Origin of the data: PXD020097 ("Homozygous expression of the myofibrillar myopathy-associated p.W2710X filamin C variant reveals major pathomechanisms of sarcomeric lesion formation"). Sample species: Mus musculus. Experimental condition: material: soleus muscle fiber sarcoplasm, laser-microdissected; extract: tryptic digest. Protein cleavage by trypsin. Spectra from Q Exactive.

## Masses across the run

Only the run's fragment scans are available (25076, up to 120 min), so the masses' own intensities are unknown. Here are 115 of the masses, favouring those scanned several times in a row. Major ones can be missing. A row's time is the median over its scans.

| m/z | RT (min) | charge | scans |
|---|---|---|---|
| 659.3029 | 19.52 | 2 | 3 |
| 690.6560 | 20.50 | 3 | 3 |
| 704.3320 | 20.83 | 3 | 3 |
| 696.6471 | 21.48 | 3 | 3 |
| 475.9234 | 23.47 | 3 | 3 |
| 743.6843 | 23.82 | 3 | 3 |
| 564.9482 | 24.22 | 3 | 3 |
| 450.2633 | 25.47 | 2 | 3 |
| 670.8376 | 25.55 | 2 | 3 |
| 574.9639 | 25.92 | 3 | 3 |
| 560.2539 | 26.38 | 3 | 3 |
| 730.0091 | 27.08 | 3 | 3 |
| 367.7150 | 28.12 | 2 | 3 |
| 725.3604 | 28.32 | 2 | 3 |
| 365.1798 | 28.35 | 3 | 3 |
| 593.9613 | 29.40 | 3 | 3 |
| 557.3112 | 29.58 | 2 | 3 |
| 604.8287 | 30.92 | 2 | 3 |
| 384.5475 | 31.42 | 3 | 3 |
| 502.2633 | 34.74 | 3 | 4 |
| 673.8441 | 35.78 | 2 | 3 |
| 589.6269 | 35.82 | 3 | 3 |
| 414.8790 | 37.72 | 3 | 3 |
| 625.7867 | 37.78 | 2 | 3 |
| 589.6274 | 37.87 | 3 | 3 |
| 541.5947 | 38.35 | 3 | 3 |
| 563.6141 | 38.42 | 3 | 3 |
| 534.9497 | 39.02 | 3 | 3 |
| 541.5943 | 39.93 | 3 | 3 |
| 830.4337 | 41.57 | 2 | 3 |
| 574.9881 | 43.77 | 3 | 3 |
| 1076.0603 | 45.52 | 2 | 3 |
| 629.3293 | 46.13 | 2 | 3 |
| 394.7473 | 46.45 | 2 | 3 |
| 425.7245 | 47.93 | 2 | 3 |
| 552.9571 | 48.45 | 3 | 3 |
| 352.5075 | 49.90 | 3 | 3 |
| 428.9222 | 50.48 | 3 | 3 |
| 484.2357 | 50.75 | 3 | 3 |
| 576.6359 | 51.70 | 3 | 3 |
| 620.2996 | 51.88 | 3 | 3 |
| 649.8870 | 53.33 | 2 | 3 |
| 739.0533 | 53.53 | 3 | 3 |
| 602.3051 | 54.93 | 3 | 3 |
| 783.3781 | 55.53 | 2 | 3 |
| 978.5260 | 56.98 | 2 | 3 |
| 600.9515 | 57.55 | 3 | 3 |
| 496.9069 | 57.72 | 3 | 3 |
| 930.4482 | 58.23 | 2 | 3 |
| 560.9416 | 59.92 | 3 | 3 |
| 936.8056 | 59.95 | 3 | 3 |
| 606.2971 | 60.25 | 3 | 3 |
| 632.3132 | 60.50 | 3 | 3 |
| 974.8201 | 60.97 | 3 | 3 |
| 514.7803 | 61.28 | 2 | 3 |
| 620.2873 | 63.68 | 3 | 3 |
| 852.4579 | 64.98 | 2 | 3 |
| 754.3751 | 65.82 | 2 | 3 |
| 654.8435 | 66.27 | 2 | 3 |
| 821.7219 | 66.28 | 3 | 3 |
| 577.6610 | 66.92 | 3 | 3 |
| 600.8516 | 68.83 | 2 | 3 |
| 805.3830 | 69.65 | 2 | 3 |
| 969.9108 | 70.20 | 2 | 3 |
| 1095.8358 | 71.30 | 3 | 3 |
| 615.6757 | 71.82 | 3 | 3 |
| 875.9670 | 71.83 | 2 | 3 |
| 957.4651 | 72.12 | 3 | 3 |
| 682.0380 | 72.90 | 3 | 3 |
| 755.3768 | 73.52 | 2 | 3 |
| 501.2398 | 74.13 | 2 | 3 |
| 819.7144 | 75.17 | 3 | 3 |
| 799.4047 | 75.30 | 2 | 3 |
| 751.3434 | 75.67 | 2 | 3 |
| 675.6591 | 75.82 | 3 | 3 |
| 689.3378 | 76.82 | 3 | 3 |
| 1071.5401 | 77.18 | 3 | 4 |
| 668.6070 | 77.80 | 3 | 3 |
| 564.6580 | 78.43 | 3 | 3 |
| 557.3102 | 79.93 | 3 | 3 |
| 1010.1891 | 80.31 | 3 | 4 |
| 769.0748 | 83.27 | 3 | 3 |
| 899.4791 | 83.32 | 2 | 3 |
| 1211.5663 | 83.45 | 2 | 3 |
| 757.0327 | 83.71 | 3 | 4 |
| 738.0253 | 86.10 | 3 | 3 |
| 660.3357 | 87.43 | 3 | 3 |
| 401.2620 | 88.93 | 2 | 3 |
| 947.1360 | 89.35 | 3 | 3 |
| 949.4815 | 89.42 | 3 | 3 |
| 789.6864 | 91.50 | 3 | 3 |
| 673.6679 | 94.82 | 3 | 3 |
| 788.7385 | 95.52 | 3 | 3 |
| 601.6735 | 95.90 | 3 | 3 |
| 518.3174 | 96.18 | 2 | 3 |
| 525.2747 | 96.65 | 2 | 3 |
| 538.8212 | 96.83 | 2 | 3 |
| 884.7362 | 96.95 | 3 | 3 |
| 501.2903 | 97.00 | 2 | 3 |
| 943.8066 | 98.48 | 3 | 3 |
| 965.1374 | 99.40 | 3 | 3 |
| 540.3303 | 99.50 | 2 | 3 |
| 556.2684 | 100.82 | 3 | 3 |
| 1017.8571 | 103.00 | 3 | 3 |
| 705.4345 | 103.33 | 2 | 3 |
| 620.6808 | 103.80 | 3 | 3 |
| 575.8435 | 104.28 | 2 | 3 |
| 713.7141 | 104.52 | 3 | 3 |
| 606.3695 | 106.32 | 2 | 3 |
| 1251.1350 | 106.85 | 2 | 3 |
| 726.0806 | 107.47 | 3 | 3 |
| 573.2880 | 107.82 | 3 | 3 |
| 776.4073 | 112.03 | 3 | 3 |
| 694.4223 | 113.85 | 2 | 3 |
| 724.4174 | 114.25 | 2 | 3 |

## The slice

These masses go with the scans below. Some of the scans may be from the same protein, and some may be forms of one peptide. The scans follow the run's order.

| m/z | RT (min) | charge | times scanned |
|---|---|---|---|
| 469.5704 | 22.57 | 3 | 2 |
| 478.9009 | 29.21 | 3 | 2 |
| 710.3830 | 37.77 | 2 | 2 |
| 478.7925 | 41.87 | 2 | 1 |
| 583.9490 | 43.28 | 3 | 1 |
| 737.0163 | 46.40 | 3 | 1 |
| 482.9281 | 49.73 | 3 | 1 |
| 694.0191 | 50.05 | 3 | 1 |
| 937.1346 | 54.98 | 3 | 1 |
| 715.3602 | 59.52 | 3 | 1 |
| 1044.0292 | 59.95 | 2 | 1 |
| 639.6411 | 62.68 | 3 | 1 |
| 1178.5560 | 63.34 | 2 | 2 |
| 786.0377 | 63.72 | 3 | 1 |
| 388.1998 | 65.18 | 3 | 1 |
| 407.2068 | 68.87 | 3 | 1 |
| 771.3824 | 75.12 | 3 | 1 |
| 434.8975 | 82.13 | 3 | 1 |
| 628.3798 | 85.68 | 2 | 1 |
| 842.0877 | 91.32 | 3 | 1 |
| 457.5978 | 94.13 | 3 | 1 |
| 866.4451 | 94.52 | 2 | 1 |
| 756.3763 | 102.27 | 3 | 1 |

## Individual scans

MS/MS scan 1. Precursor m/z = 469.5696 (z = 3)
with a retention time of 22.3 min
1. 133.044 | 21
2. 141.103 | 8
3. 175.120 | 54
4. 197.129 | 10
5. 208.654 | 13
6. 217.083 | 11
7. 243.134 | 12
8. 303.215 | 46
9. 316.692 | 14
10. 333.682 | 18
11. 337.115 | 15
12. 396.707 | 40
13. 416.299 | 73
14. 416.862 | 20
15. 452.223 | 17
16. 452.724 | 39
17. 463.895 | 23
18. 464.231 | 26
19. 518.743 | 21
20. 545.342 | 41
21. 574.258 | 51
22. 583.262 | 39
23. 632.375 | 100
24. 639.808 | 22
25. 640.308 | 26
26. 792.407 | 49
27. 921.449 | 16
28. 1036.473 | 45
Ion assignments: 133.044 Imm-C(cam); 175.120 y1; 208.654 y3^2; 217.083 internal SE; 243.134 internal LE; 303.215 y2; 316.692 y5^2; 396.707 y6^2; 416.299 y3; 452.223 y7-18^2; 463.895 p-17^3; 464.231 p-17^3 M+1; 518.743 y8^2; 545.342 y4; 574.258 y9-18^2; 583.262 y9^2; 632.375 y5; 639.808 y10^2; 640.308 y10^2 M+1; 792.407 y6; 921.449 y7; 1036.473 y8
Potential peptides:
1. KLEDEC[Carbamidomethyl]SELKR (prob. 0.99)

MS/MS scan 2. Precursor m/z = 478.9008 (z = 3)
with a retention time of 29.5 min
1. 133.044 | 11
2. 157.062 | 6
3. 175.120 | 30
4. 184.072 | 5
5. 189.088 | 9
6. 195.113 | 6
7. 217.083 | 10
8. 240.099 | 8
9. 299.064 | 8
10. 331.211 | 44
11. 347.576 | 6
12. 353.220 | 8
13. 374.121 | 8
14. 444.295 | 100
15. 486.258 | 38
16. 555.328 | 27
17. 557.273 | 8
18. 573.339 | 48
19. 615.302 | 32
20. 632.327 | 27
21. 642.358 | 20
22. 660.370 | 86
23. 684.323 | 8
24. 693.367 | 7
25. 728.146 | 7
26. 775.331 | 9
Compared with scan 1, the neutral mass is about 27.99 Da heavier. Recurring here: that scan's y1. Moved by the same mass: that scan's y2 to 331.211, y3 to 444.295, y4 to 573.339, y5 to 660.370.
Ion assignments: 133.044 Imm-C(cam); 175.120 y1; 189.088 internal SE-28; 217.083 internal SE; 331.211 y2; 353.220 b3-18; 374.121 internal EDE; 444.295 y3; 486.258 b4; 555.328 y4-18; 573.339 y4; 615.302 b5; 642.358 y5-18; 660.370 y5; 775.331 b6
Potential peptides:
1. KLEDEC[Carbamidomethyl]SELK[Formyl]R (prob. 0.90)

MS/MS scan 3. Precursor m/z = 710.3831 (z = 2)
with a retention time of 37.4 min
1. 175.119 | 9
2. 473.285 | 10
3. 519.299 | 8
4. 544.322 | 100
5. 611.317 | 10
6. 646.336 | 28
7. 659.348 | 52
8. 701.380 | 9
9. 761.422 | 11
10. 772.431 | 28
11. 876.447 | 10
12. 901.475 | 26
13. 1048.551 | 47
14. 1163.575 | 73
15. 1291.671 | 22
Ion assignments: 175.119 y1; 473.285 y4; 519.299 b4; 544.322 y5; 646.336 y11^2; 659.348 y6; 701.380 p-18^2; 761.422 b6; 772.431 y7; 876.447 b7; 901.475 y8; 1048.551 y9; 1163.575 y10; 1291.671 y11
Potential peptides:
1. KKDFELN[Deamidated]ALNAR (prob. 0.99)

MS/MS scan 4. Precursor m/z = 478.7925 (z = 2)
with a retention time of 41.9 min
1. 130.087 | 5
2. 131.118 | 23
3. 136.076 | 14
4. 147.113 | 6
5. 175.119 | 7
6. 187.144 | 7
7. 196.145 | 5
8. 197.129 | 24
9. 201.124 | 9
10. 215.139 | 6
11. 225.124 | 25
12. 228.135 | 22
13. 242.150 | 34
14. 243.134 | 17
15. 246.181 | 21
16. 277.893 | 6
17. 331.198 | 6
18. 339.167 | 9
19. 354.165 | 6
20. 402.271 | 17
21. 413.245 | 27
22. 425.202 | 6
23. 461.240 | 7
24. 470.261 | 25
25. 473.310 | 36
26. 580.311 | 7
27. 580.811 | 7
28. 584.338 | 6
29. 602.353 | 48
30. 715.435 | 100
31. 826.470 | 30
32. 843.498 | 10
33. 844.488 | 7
Ion assignments: 130.087 y1-17; 147.113 y1; 215.139 internal LE-28; 225.124 b2-17; 228.135 internal AK[Formyl]; 242.150 b2; 243.134 internal LE; 246.181 y2; 402.271 y3; 413.245 y7-18^2; 470.261 internal LEAK[Formyl]; 473.310 y4; 584.338 y5-18; 602.353 y5; 715.435 y6; 826.470 y7-17; 843.498 y7
Potential peptides:
1. IQLEAK[Formyl]VK (prob. 0.90)

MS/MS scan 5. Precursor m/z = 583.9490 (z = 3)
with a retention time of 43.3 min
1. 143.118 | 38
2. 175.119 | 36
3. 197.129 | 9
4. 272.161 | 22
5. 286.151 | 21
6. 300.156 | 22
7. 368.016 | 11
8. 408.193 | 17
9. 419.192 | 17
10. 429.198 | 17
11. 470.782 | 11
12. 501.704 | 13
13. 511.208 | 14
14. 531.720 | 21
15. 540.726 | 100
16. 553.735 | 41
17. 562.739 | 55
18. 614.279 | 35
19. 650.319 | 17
Ion assignments: 143.118 a1; 272.161 a2; 300.156 b2; 408.193 y3; 429.198 b3; 614.279 b6; 650.319 y5
Potential peptides:
1. [Carbamidomethyl]-LEEAGGATSVQIEM[Oxidation]NK (prob. 0.40)
2. none of these (prob. 0.60)

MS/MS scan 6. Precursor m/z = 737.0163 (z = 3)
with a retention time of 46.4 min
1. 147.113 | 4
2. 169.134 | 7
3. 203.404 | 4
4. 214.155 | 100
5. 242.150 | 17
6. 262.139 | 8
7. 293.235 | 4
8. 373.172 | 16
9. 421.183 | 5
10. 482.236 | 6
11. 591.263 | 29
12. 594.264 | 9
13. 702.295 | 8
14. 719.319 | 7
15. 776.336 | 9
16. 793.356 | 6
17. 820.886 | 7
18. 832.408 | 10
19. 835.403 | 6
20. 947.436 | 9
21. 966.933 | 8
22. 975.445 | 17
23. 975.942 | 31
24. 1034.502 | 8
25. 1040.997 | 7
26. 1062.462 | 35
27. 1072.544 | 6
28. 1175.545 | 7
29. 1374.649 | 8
Ion assignments: 147.113 y1; 214.155 a2; 242.150 b2; 262.139 y2; 373.172 y3-18; 482.236 b8^2; 591.263 y5; 702.295 y6-17; 719.319 y6; 832.408 y7; 835.403 b7; 947.436 y8; 975.445 y17-18^2; 975.942 y17-17^2; 1034.502 b9; 1040.997 y18^2; 1062.462 y9; 1175.545 y10; 1374.649 y12
Potential peptides:
1. [Carbamidomethyl]-ALQEAHQQALDDLQAEEDK (prob. 0.90)

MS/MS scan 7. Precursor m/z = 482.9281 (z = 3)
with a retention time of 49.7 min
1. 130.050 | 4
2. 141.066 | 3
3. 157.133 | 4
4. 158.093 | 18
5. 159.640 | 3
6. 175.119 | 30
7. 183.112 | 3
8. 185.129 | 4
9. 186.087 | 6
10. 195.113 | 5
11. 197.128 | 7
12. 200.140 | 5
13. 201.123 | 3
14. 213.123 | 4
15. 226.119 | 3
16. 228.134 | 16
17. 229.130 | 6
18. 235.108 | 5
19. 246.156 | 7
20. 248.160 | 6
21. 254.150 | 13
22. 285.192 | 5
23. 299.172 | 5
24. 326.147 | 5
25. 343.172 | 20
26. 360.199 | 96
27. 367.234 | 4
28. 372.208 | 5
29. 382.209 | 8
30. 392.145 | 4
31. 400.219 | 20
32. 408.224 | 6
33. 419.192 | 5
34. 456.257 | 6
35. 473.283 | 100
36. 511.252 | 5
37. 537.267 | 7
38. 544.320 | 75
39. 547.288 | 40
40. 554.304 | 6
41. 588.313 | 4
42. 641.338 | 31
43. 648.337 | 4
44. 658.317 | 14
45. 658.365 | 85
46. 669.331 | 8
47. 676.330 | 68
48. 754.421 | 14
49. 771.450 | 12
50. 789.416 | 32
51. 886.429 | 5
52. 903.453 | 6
Compared with scan 3, this peptide measures about 27.01 Da heavier. Shared peaks include scan 3's y1, y4 and y5. Shifted by that mass: that scan's b7 to 903.453.
Ion assignments: 157.133 internal AL-28; 158.093 y1-17; 175.119 y1; 185.129 internal AL; 186.087 internal NA; 200.140 internal LN-28; 228.134 internal LN; 229.130 y2-17; 246.156 y2; 285.192 b2; 299.172 internal LNA; 343.172 y3-17; 360.199 y3; 382.209 b3-18; 392.145 internal DFE; 400.219 b3; 456.257 y4-17; 473.283 y4; 544.320 y5; 547.288 b4; 641.338 y6-17; 648.337 a5; 658.317 b5-18; 658.365 y6; 676.330 b5; 754.421 y7-17; 771.450 y7; 789.416 b6; 886.429 b7-17; 903.453 b7
Potential peptides:
1. K[Formyl]KDFELNALNAR (prob. 0.70)
2. KK[Formyl]DFELNALNAR (prob. 0.20)
3. none of these (prob. 0.10)

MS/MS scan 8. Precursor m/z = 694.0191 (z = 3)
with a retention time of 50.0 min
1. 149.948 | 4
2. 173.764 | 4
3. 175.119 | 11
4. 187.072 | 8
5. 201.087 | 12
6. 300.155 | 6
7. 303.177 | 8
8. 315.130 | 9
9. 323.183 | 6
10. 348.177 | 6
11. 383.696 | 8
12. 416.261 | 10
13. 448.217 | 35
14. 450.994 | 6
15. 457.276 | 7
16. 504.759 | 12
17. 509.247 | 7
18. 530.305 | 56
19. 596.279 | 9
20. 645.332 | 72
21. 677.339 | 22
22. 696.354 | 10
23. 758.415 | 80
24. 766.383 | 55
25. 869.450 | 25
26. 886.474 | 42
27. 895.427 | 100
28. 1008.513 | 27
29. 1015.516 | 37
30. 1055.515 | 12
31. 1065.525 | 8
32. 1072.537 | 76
Ion assignments: 175.119 y1; 187.072 internal AD; 201.087 internal AE; 300.155 internal VAE; 303.177 y2; 315.130 internal GEQ; 323.183 b2; 348.177 b6^2; 383.696 b7^2; 416.261 y3; 448.217 b8^2; 504.759 b9^2; 509.247 b4; 530.305 y4; 596.279 b5; 645.332 y5; 677.339 b6-18; 758.415 y6; 766.383 b7; 869.450 y7-17; 886.474 y7; 895.427 b8; 1008.513 b9; 1015.516 y8; 1055.515 y9-17; 1065.525 b10; 1072.537 y9
Potential peptides:
1. [Carbamidomethyl]-KHADSVAELGEQIDNLQR (prob. 0.75)
2. none of these (prob. 0.25)

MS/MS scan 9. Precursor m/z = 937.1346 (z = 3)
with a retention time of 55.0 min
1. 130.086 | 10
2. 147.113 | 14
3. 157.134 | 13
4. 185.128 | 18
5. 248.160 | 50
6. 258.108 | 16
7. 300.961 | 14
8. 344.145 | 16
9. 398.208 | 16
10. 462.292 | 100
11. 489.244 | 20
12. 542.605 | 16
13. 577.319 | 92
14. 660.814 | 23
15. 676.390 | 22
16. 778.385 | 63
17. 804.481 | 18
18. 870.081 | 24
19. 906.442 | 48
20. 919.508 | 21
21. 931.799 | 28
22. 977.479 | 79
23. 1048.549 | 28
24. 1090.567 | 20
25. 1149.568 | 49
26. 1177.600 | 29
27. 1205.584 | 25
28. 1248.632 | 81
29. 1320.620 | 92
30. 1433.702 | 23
Ion assignments: 130.086 y1-17; 147.113 y1; 157.134 a2; 185.128 b2; 248.160 y2; 258.108 internal QE; 344.145 internal LDD; 462.292 y4; 489.244 b9^2; 577.319 y5; 660.814 b12^2; 676.390 y6; 778.385 b7; 804.481 y7; 906.442 b8; 919.508 y8; 977.479 b9; 1048.549 y9; 1090.567 b10; 1177.600 y10; 1205.584 b11; 1248.632 y11; 1320.620 b12; 1433.702 b13
Potential peptides:
1. ALQEAHQQALDDLQAEEDKVN[Deamidated]TLTK (prob. 0.98)

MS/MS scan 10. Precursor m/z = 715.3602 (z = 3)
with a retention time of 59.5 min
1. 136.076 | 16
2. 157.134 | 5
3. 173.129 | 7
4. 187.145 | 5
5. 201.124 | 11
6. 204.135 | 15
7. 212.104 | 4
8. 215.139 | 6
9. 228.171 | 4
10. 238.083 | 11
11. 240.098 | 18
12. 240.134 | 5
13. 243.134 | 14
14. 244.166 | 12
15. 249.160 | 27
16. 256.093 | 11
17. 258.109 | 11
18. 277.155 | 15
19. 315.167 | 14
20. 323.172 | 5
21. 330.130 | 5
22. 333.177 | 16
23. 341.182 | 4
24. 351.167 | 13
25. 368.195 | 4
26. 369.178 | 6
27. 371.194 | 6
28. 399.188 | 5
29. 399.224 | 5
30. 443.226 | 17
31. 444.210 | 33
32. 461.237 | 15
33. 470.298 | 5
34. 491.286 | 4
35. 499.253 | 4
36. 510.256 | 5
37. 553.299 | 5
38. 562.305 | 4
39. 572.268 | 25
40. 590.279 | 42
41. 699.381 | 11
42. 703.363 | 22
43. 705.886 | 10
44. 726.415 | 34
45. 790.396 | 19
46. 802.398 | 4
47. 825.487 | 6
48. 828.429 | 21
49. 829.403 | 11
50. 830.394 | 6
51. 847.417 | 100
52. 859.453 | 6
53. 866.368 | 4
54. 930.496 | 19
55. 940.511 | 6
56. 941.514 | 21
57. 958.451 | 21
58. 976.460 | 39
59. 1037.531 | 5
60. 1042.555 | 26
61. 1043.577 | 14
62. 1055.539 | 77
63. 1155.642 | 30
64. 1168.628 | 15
Ion assignments: 173.129 internal SL-28; 201.124 internal SL; 204.135 y1; 215.139 internal LE-28; 228.171 b2; 240.098 internal EQ-18; 243.134 internal LE; 258.109 internal EQ; 315.167 y2-18; 330.130 internal VDD; 333.177 y2; 371.194 internal LEQ; 443.226 y3-18; 444.210 y3-17; 461.237 y3; 470.298 b4; 499.253 internal LEQQ; 572.268 y4-18; 590.279 y4; 703.363 y5; 726.415 b6; 790.396 y6; 825.487 b7; 829.403 y7-18; 830.394 y7-17; 847.417 y7; 940.511 b8; 958.451 y8-18; 976.460 y8; 1037.531 b9-18; 1055.539 b9; 1168.628 b10
Potential peptides:
1. VKLEQQVDDLEGSLEQEK[Carbamidomethyl] (prob. 0.60)
2. VKLEQQVDDLEGSLEQE[Carbamidomethyl]K (prob. 0.10)
3. none of these (prob. 0.30)

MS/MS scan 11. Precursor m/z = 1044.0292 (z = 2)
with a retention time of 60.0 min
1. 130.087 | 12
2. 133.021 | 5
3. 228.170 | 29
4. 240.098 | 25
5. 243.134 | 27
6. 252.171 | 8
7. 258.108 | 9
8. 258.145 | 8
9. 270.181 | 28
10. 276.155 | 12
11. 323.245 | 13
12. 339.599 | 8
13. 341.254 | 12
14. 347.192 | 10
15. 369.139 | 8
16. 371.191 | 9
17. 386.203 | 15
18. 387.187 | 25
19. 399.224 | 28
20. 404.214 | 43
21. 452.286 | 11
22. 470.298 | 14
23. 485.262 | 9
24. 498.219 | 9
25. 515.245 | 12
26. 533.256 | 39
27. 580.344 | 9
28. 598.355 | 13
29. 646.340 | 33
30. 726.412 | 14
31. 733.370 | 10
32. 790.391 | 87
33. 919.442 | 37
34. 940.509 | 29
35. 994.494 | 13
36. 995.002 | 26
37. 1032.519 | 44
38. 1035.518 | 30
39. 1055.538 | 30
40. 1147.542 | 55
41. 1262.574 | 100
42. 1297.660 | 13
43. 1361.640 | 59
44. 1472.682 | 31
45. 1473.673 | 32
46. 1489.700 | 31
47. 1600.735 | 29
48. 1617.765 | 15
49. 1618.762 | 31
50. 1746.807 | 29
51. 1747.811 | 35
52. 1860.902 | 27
Ion assignments: 130.087 y1-17; 228.170 b2; 240.098 internal EQ-18; 243.134 internal LE; 258.108 internal EQ; 258.145 y2-18; 276.155 y2; 323.245 b3-18; 341.254 b3; 371.191 internal LEQ; 386.203 y3-18; 387.187 y3-17; 404.214 y3; 452.286 b4-18; 470.298 b4; 515.245 y4-18; 533.256 y4; 580.344 b5-18; 598.355 b5; 646.340 y5; 726.412 b6; 733.370 y6; 790.391 y7; 919.442 y8; 940.509 b8; 994.494 y17^2; 995.002 y17^2 M+1; 1032.519 y9; 1035.518 p-17^2; 1055.538 b9; 1147.542 y10; 1262.574 y11; 1297.660 b11; 1361.640 y12; 1472.682 y13-17; 1473.673 y13-17 M+1; 1489.700 y13; 1600.735 y14-17; 1617.765 y14; 1746.807 y15; 1747.811 y15 M+1
Potential peptides:
1. VKLEQQVDDLEGSLEQEK (prob. 0.99)

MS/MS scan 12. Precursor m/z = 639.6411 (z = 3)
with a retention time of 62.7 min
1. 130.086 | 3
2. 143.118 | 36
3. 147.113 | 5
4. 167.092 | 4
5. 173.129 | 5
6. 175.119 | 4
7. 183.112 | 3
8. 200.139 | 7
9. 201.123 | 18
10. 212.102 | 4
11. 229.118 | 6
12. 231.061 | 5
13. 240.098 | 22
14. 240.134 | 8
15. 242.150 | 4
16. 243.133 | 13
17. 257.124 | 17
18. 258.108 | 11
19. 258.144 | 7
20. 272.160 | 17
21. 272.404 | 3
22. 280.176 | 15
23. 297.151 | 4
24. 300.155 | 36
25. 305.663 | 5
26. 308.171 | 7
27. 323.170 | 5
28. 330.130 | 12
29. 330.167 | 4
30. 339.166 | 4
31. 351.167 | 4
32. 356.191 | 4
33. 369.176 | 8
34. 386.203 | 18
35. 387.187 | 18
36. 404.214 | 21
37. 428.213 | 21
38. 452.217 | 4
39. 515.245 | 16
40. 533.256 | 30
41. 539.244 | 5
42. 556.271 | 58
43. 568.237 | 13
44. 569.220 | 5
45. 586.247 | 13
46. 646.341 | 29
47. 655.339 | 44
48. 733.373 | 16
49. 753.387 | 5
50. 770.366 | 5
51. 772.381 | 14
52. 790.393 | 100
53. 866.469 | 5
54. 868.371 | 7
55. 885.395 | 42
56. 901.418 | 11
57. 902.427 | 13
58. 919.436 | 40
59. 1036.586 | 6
Compared with scan 11, this peptide measures about 170.14 Da lighter. The peaks in common include scan 11's y3, y4, y5, y6, y7 and y8. Shifted by that mass: that scan's b4 to 300.155 (b2 here), b5 to 428.213 (b3 here), b6 to 556.271 (b4 here), b8 to 770.366 (b6 here), b9 to 885.395 (b7 here).
Ion assignments: 130.086 y1-17; 143.118 a1; 147.113 y1; 173.129 internal SL-28; 183.112 internal SL-18; 201.123 internal SL; 229.118 internal DL; 231.061 internal DD; 240.098 internal EQ-18; 243.133 internal LE; 257.124 internal QQ; 258.108 internal EQ; 258.144 y2-18; 272.160 a2; 300.155 b2; 330.130 internal VDD; 330.167 internal SLE; 356.191 internal QQV; 386.203 y3-18; 387.187 y3-17; 404.214 y3; 428.213 b3; 515.245 y4-18; 533.256 y4; 539.244 b4-17; 556.271 b4; 646.341 y5; 655.339 b5; 733.373 y6; 770.366 b6; 772.381 y7-18; 790.393 y7; 868.371 b7-17; 885.395 b7; 901.418 y8-18; 919.436 y8
Potential peptides:
1. [Carbamidomethyl]-LEQQVDDLEGSLEQEK (prob. 0.75)
2. none of these (prob. 0.25)

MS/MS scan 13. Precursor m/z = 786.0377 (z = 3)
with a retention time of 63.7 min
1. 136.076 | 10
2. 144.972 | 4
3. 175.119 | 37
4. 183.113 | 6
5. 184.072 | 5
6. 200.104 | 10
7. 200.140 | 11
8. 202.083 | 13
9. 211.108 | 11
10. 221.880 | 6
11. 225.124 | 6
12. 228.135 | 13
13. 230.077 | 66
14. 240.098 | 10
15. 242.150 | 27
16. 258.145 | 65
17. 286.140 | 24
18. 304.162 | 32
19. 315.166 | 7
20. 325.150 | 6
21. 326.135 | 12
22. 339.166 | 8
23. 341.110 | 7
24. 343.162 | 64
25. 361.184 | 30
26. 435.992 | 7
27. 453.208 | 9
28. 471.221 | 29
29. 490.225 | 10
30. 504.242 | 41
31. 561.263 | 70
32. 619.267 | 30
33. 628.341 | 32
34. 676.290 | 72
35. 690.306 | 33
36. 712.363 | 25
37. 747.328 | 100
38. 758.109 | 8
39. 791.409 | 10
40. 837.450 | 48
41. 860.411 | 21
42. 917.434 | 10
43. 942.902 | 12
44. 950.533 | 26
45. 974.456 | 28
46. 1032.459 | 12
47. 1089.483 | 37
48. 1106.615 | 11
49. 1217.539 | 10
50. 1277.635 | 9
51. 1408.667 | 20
Ion assignments: 175.119 y1; 200.104 internal QA; 200.140 internal QV-28; 202.083 a2; 228.135 internal QV; 230.077 b2; 242.150 internal LQ; 315.166 a3; 325.150 b3-18; 326.135 b3-17; 343.162 b3; 361.184 y2; 453.208 b4-18; 471.221 b4; 490.225 y3; 561.263 y4; 676.290 y5; 712.363 b6; 747.328 y6; 860.411 y7; 974.456 y8; 1089.483 y9; 1217.539 y10
Potential peptides:
1. NDLQLQVQAEQDNLADAEE[Carbamidomethyl]R (prob. 0.40)
2. NDLQLQVQAEQDNLADAE[Carbamidomethyl]ER (prob. 0.35)
3. none of these (prob. 0.25)

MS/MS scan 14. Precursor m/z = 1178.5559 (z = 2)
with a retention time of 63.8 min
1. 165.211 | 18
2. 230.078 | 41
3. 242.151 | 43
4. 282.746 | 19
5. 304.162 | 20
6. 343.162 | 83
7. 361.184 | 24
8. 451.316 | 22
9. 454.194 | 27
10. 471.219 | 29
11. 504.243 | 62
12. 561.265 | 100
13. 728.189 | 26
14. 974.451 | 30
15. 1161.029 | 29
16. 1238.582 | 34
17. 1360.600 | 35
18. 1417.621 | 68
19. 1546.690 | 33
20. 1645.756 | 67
Ion assignments: 230.078 b2; 242.151 internal LQ; 343.162 b3; 361.184 y2; 454.194 b4-17; 471.219 b4; 561.265 y4; 974.451 y8; 1417.621 y12
Potential peptides:
1. NDLQLQVQAEQDNLADAEE[Carbamidomethyl]R (prob. 0.15)
2. NDLQLQVQAEQDNLADAE[Carbamidomethyl]ER (prob. 0.15)
3. NDLQLQVQAEQDNLAD[Carbamidomethyl]AEER (prob. 0.10)
4. none of these (prob. 0.60)

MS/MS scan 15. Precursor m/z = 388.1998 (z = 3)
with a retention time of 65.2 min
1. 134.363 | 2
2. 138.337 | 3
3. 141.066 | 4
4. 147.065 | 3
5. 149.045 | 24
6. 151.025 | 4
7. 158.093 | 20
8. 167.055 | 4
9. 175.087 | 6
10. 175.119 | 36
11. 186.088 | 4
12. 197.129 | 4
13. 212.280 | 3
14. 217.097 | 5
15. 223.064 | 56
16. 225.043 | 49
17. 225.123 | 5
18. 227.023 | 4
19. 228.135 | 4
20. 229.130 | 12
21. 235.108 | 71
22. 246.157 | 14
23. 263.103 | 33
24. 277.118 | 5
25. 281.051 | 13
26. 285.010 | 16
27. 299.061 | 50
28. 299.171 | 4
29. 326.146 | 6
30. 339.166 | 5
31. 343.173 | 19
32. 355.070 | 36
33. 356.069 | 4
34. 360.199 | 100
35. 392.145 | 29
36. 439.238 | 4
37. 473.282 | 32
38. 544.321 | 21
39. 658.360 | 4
Against scan 3, this peptide measures about 257.17 Da lighter. The peaks in common include that scan's y1, y4 and y5.
Ion assignments: 158.093 y1-17; 175.119 y1; 186.088 internal NA; 228.135 internal LN; 229.130 y2-17; 235.108 a2; 246.157 y2; 263.103 b2; 277.118 internal FE; 299.171 internal LNA; 343.173 y3-17; 360.199 y3; 392.145 b3; 473.282 y4; 544.321 y5; 658.360 y6
Potential peptides:
1. DFELNALNAR (prob. 0.99)

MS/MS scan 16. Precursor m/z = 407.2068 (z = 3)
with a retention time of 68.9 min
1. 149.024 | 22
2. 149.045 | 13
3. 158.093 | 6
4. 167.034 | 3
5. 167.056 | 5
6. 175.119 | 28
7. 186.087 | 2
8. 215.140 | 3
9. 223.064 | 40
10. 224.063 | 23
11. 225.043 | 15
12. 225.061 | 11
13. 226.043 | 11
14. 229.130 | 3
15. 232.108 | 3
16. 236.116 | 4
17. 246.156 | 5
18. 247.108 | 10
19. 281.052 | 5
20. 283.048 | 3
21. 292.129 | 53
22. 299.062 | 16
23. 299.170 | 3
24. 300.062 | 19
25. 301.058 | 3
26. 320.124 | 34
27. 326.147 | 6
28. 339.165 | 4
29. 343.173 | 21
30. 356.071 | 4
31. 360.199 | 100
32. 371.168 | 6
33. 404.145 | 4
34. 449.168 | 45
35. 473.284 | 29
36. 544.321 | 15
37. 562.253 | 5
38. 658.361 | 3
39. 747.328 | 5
Against scan 15, the neutral mass is about 57.02 Da heavier. Shared peaks include that scan's y1, y2, y3, y4, y5 and y6. Shifted by that mass: that scan's b2 to 320.124, b3 to 449.168.
Ion assignments: 158.093 y1-17; 175.119 y1; 186.087 internal NA; 229.130 y2-17; 246.156 y2; 292.129 a2; 299.170 internal LNA; 320.124 b2; 343.173 y3-17; 360.199 y3; 449.168 b3; 473.284 y4; 544.321 y5; 562.253 b4; 658.361 y6; 747.328 b6
Potential peptides:
1. [Carbamidomethyl]-DFELNALNAR (prob. 0.70)
2. none of these (prob. 0.30)

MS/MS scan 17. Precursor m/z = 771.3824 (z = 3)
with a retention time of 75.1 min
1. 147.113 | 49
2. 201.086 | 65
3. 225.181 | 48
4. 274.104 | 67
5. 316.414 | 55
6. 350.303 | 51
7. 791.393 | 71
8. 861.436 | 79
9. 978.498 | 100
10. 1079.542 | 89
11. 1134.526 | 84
Ion assignments: 147.113 y1; 274.104 b2; 791.393 b6; 978.498 y8; 1079.542 y9; 1134.526 b9
Potential peptides:
1. [Carbamidomethyl]-SEFKLELDDVTSNM[Oxidation]EQIIK (prob. 0.30)
2. SE[Carbamidomethyl]FKLELDDVTSNM[Oxidation]EQIIK (prob. 0.05)
3. none of these (prob. 0.65)

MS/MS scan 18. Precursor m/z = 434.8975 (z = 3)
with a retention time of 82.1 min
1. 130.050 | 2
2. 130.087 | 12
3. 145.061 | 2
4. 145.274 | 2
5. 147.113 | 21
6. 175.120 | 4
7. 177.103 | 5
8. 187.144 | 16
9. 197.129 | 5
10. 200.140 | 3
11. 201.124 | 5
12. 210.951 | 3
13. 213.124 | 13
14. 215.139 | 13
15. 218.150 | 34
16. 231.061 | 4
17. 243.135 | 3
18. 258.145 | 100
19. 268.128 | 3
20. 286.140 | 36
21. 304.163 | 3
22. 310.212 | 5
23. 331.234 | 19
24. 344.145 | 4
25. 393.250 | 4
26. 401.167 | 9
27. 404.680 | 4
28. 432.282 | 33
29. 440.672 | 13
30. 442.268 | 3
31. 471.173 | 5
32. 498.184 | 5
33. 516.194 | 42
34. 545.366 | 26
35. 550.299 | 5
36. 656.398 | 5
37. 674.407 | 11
Ion assignments: 130.087 y1-17; 145.061 a1; 147.113 y1; 187.144 internal LT-28; 197.129 internal LT-18; 200.140 y2-18; 201.124 y2-17; 215.139 internal LT; 218.150 y2; 231.061 internal DD; 243.135 internal LE; 258.145 a2; 268.128 b2-18; 286.140 b2; 331.234 y3; 344.145 internal IDD; 401.167 b3; 432.282 y4; 498.184 b4-18; 516.194 b4; 545.366 y5; 656.398 y6-18; 674.407 y6
Potential peptides:
1. [Carbamidomethyl]-DIDDLELTLAK (prob. 0.65)
2. D[Carbamidomethyl]IDDLELTLAK (prob. 0.05)
3. none of these (prob. 0.30)

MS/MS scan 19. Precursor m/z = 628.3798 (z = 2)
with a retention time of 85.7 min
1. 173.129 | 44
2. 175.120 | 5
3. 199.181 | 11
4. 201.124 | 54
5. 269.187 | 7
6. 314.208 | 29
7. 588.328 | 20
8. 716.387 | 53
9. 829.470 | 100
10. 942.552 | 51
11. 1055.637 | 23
Ion assignments: 173.129 a2; 175.120 y1; 201.124 b2; 314.208 b3; 588.328 y4; 716.387 y5; 829.470 y6; 942.552 y7; 1055.637 y8
Potential peptides:
1. SLLIIQWNIR (prob. 0.99)

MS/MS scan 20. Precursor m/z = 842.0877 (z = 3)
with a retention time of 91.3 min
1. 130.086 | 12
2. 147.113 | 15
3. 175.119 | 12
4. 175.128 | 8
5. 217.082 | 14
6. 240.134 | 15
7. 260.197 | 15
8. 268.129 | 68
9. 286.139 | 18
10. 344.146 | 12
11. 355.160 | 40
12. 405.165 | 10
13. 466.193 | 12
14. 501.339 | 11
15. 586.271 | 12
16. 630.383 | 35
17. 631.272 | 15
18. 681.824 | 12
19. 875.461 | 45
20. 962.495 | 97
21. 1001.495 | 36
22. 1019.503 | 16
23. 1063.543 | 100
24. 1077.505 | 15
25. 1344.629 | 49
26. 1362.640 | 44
Ion assignments: 130.086 y1-17; 147.113 y1; 217.082 internal SE; 260.197 y2; 268.129 b2-18; 286.139 b2; 344.146 internal LDD; 355.160 b3-18; 501.339 y4; 630.383 y5; 631.272 b5-18; 681.824 b11^2; 875.461 y7; 962.495 y8; 1001.495 b8-18; 1019.503 b8; 1063.543 y9; 1344.629 b11-18; 1362.640 b11
Potential peptides:
1. EK[Formyl]SEFKLELDDVTSNMEQIIK (prob. 0.55)
2. [Formyl]-EKSEFKLELDDVTSNMEQIIK (prob. 0.35)

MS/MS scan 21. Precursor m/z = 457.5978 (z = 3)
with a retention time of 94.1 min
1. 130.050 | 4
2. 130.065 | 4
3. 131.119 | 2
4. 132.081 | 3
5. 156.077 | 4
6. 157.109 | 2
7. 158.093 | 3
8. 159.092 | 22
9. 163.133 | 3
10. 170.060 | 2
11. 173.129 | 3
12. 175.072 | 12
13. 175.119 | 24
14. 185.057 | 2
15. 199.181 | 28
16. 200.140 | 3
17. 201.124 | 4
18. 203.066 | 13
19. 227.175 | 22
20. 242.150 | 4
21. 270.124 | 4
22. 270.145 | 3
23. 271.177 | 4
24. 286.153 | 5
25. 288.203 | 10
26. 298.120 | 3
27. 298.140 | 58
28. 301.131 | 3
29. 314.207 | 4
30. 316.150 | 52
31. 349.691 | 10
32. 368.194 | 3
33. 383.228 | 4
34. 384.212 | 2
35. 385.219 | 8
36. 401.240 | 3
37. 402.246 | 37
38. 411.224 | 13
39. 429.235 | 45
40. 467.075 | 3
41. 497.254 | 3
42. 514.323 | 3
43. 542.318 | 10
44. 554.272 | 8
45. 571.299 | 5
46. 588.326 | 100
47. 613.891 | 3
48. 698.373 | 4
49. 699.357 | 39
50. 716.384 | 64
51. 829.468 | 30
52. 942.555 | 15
Relative to scan 19, the neutral mass is about 115.03 Da heavier. Recurring here: that scan's y1, y4, y5, y6 and y7. Shifted by that mass: scan 19's b2 to 316.150 (b3 here), b3 to 429.235 (b4 here).
Ion assignments: 157.109 y1-18; 158.093 y1-17; 159.092 Imm-W; 173.129 internal SL-28; 175.072 a2; 175.119 y1; 185.057 b2-18; 199.181 internal LL-28; 201.124 internal SL; 203.066 b2; 227.175 internal LL; 242.150 internal IQ; 271.177 y2-17; 286.153 y4-17^2; 288.203 y2; 298.140 b3-18; 301.131 internal WN; 314.207 internal SLL; 316.150 b3; 385.219 y3-17; 401.240 a4; 402.246 y3; 411.224 b4-18; 429.235 b4; 514.323 a5; 542.318 b5; 571.299 y4-17; 588.326 y4; 699.357 y5-17; 716.384 y5; 829.468 y6; 942.555 y7
Potential peptides:
1. DSLLIIQWNIR (prob. 0.99)

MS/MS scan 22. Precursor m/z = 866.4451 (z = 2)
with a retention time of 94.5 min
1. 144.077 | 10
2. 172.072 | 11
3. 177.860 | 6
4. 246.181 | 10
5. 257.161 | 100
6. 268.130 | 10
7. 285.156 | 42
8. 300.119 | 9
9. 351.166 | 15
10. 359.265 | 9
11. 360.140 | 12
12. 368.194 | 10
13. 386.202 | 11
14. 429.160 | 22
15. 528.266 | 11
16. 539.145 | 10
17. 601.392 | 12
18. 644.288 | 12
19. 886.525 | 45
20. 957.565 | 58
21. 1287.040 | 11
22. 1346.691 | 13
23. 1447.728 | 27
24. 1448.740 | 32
Ion assignments: 144.077 a1; 172.072 b1; 246.181 y2; 257.161 a2; 268.130 b2-17; 285.156 b2; 359.265 y3; 360.140 internal TEE; 368.194 b3-18; 386.202 b3; 601.392 y5; 644.288 b5; 886.525 y8; 957.565 y9; 1346.691 y12; 1447.728 y13; 1448.740 y13 M+1
Potential peptides:
1. [Carbamidomethyl]-NLTEEMAGLDEIIVK (prob. 0.85)
2. none of these (prob. 0.15)

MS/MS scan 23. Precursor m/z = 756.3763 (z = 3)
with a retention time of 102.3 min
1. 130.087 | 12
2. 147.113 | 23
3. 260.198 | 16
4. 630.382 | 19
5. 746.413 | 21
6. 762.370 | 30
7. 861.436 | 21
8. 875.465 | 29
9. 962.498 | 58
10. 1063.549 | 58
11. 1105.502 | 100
Ion assignments: 130.087 y1-17; 147.113 y1; 260.198 y2; 630.382 y5; 762.370 b6; 962.498 y8; 1063.549 y9; 1105.502 b9
Potential peptides:
1. [Formyl]-SEFKLELDDVTSNMEQIIK (prob. 0.25)
2. SEFK[Formyl]LELDDVTSNMEQIIK (prob. 0.10)
3. none of these (prob. 0.65)

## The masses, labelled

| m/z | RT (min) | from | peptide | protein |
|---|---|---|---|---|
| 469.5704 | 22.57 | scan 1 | KLEDEC[Carbamidomethyl]SELKR | Myh7 |
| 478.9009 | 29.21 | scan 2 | KLEDEC[Carbamidomethyl]SELK[Formyl]R | Myh7 |
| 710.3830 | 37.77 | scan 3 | KKDFELN[Deamidated]ALNAR | Myh7 |
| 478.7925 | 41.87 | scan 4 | IQLEAK[Formyl]VK | Myh7 (or a close relative) |
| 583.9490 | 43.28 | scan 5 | [Carbamidomethyl]-LEEAGGATSVQIEM[Oxidation]NK (only a guess) | Myh7 (or a close relative), if the peptide is right |
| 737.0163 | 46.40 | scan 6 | [Carbamidomethyl]-ALQEAHQQALDDLQAEEDK | Myh7 (or a close relative) |
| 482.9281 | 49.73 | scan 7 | K[Formyl]KDFELNALNAR (site uncertain) | Myh7 |
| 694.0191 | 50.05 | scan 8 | [Carbamidomethyl]-KHADSVAELGEQIDNLQR (uncertain) | Myh7 (or a close relative), if the peptide is right |
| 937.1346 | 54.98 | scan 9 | ALQEAHQQALDDLQAEEDKVN[Deamidated]TLTK | Myh7 (or a close relative) |
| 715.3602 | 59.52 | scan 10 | VKLEQQVDDLEGSLEQEK[Carbamidomethyl] (uncertain) | Myh7 (or a close relative), if the peptide is right |
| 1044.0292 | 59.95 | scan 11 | VKLEQQVDDLEGSLEQEK | Myh7 (or a close relative) |
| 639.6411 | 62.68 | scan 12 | [Carbamidomethyl]-LEQQVDDLEGSLEQEK (uncertain) | Myh7 (or a close relative), if the peptide is right |
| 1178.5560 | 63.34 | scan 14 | NDLQLQVQAEQDNLADAEE[Carbamidomethyl]R (only a guess) | Myh7, if the peptide is right |
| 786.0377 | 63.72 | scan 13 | NDLQLQVQAEQDNLADAEE[Carbamidomethyl]R (only a guess) | Myh7, if the peptide is right |
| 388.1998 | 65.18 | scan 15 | DFELNALNAR | Myh7 |
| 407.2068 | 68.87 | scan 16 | [Carbamidomethyl]-DFELNALNAR (uncertain) | Myh7, if the peptide is right |
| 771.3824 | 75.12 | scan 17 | [Carbamidomethyl]-SEFKLELDDVTSNM[Oxidation]EQIIK (only a guess) | Myh7 (or a close relative), if the peptide is right |
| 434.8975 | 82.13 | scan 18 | [Carbamidomethyl]-DIDDLELTLAK (uncertain) | Myh7 (or a close relative), if the peptide is right |
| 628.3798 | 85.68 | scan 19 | SLLIIQWNIR | Myh7 |
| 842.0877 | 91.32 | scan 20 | EK[Formyl]SEFKLELDDVTSNMEQIIK (site uncertain) | Myh7 (or a close relative) |
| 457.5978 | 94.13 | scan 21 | DSLLIIQWNIR | Myh7 |
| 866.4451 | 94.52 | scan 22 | [Carbamidomethyl]-NLTEEMAGLDEIIVK | Myh7 |
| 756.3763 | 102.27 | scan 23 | [Formyl]-SEFKLELDDVTSNMEQIIK (only a guess) | Myh7 (or a close relative), if the peptide is right |

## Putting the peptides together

- Scans 1, 2, 3, 4, 6, 7, 9, 11, 15, 19, 20, 21 and 22: 11 peptides of Myosin-7 (Myh7, Q91Z83). These scans cover residues 809-819, 913-920, 942-952, 977-991, 998-1022, 1025-1042, 1082-1093 and 1220-1240 of its 1935 residues. 5 of the peptides could also come from a close relative. Scans 5, 8, 10, 12, 13, 14, 16, 17, 18 and 23 may belong here too.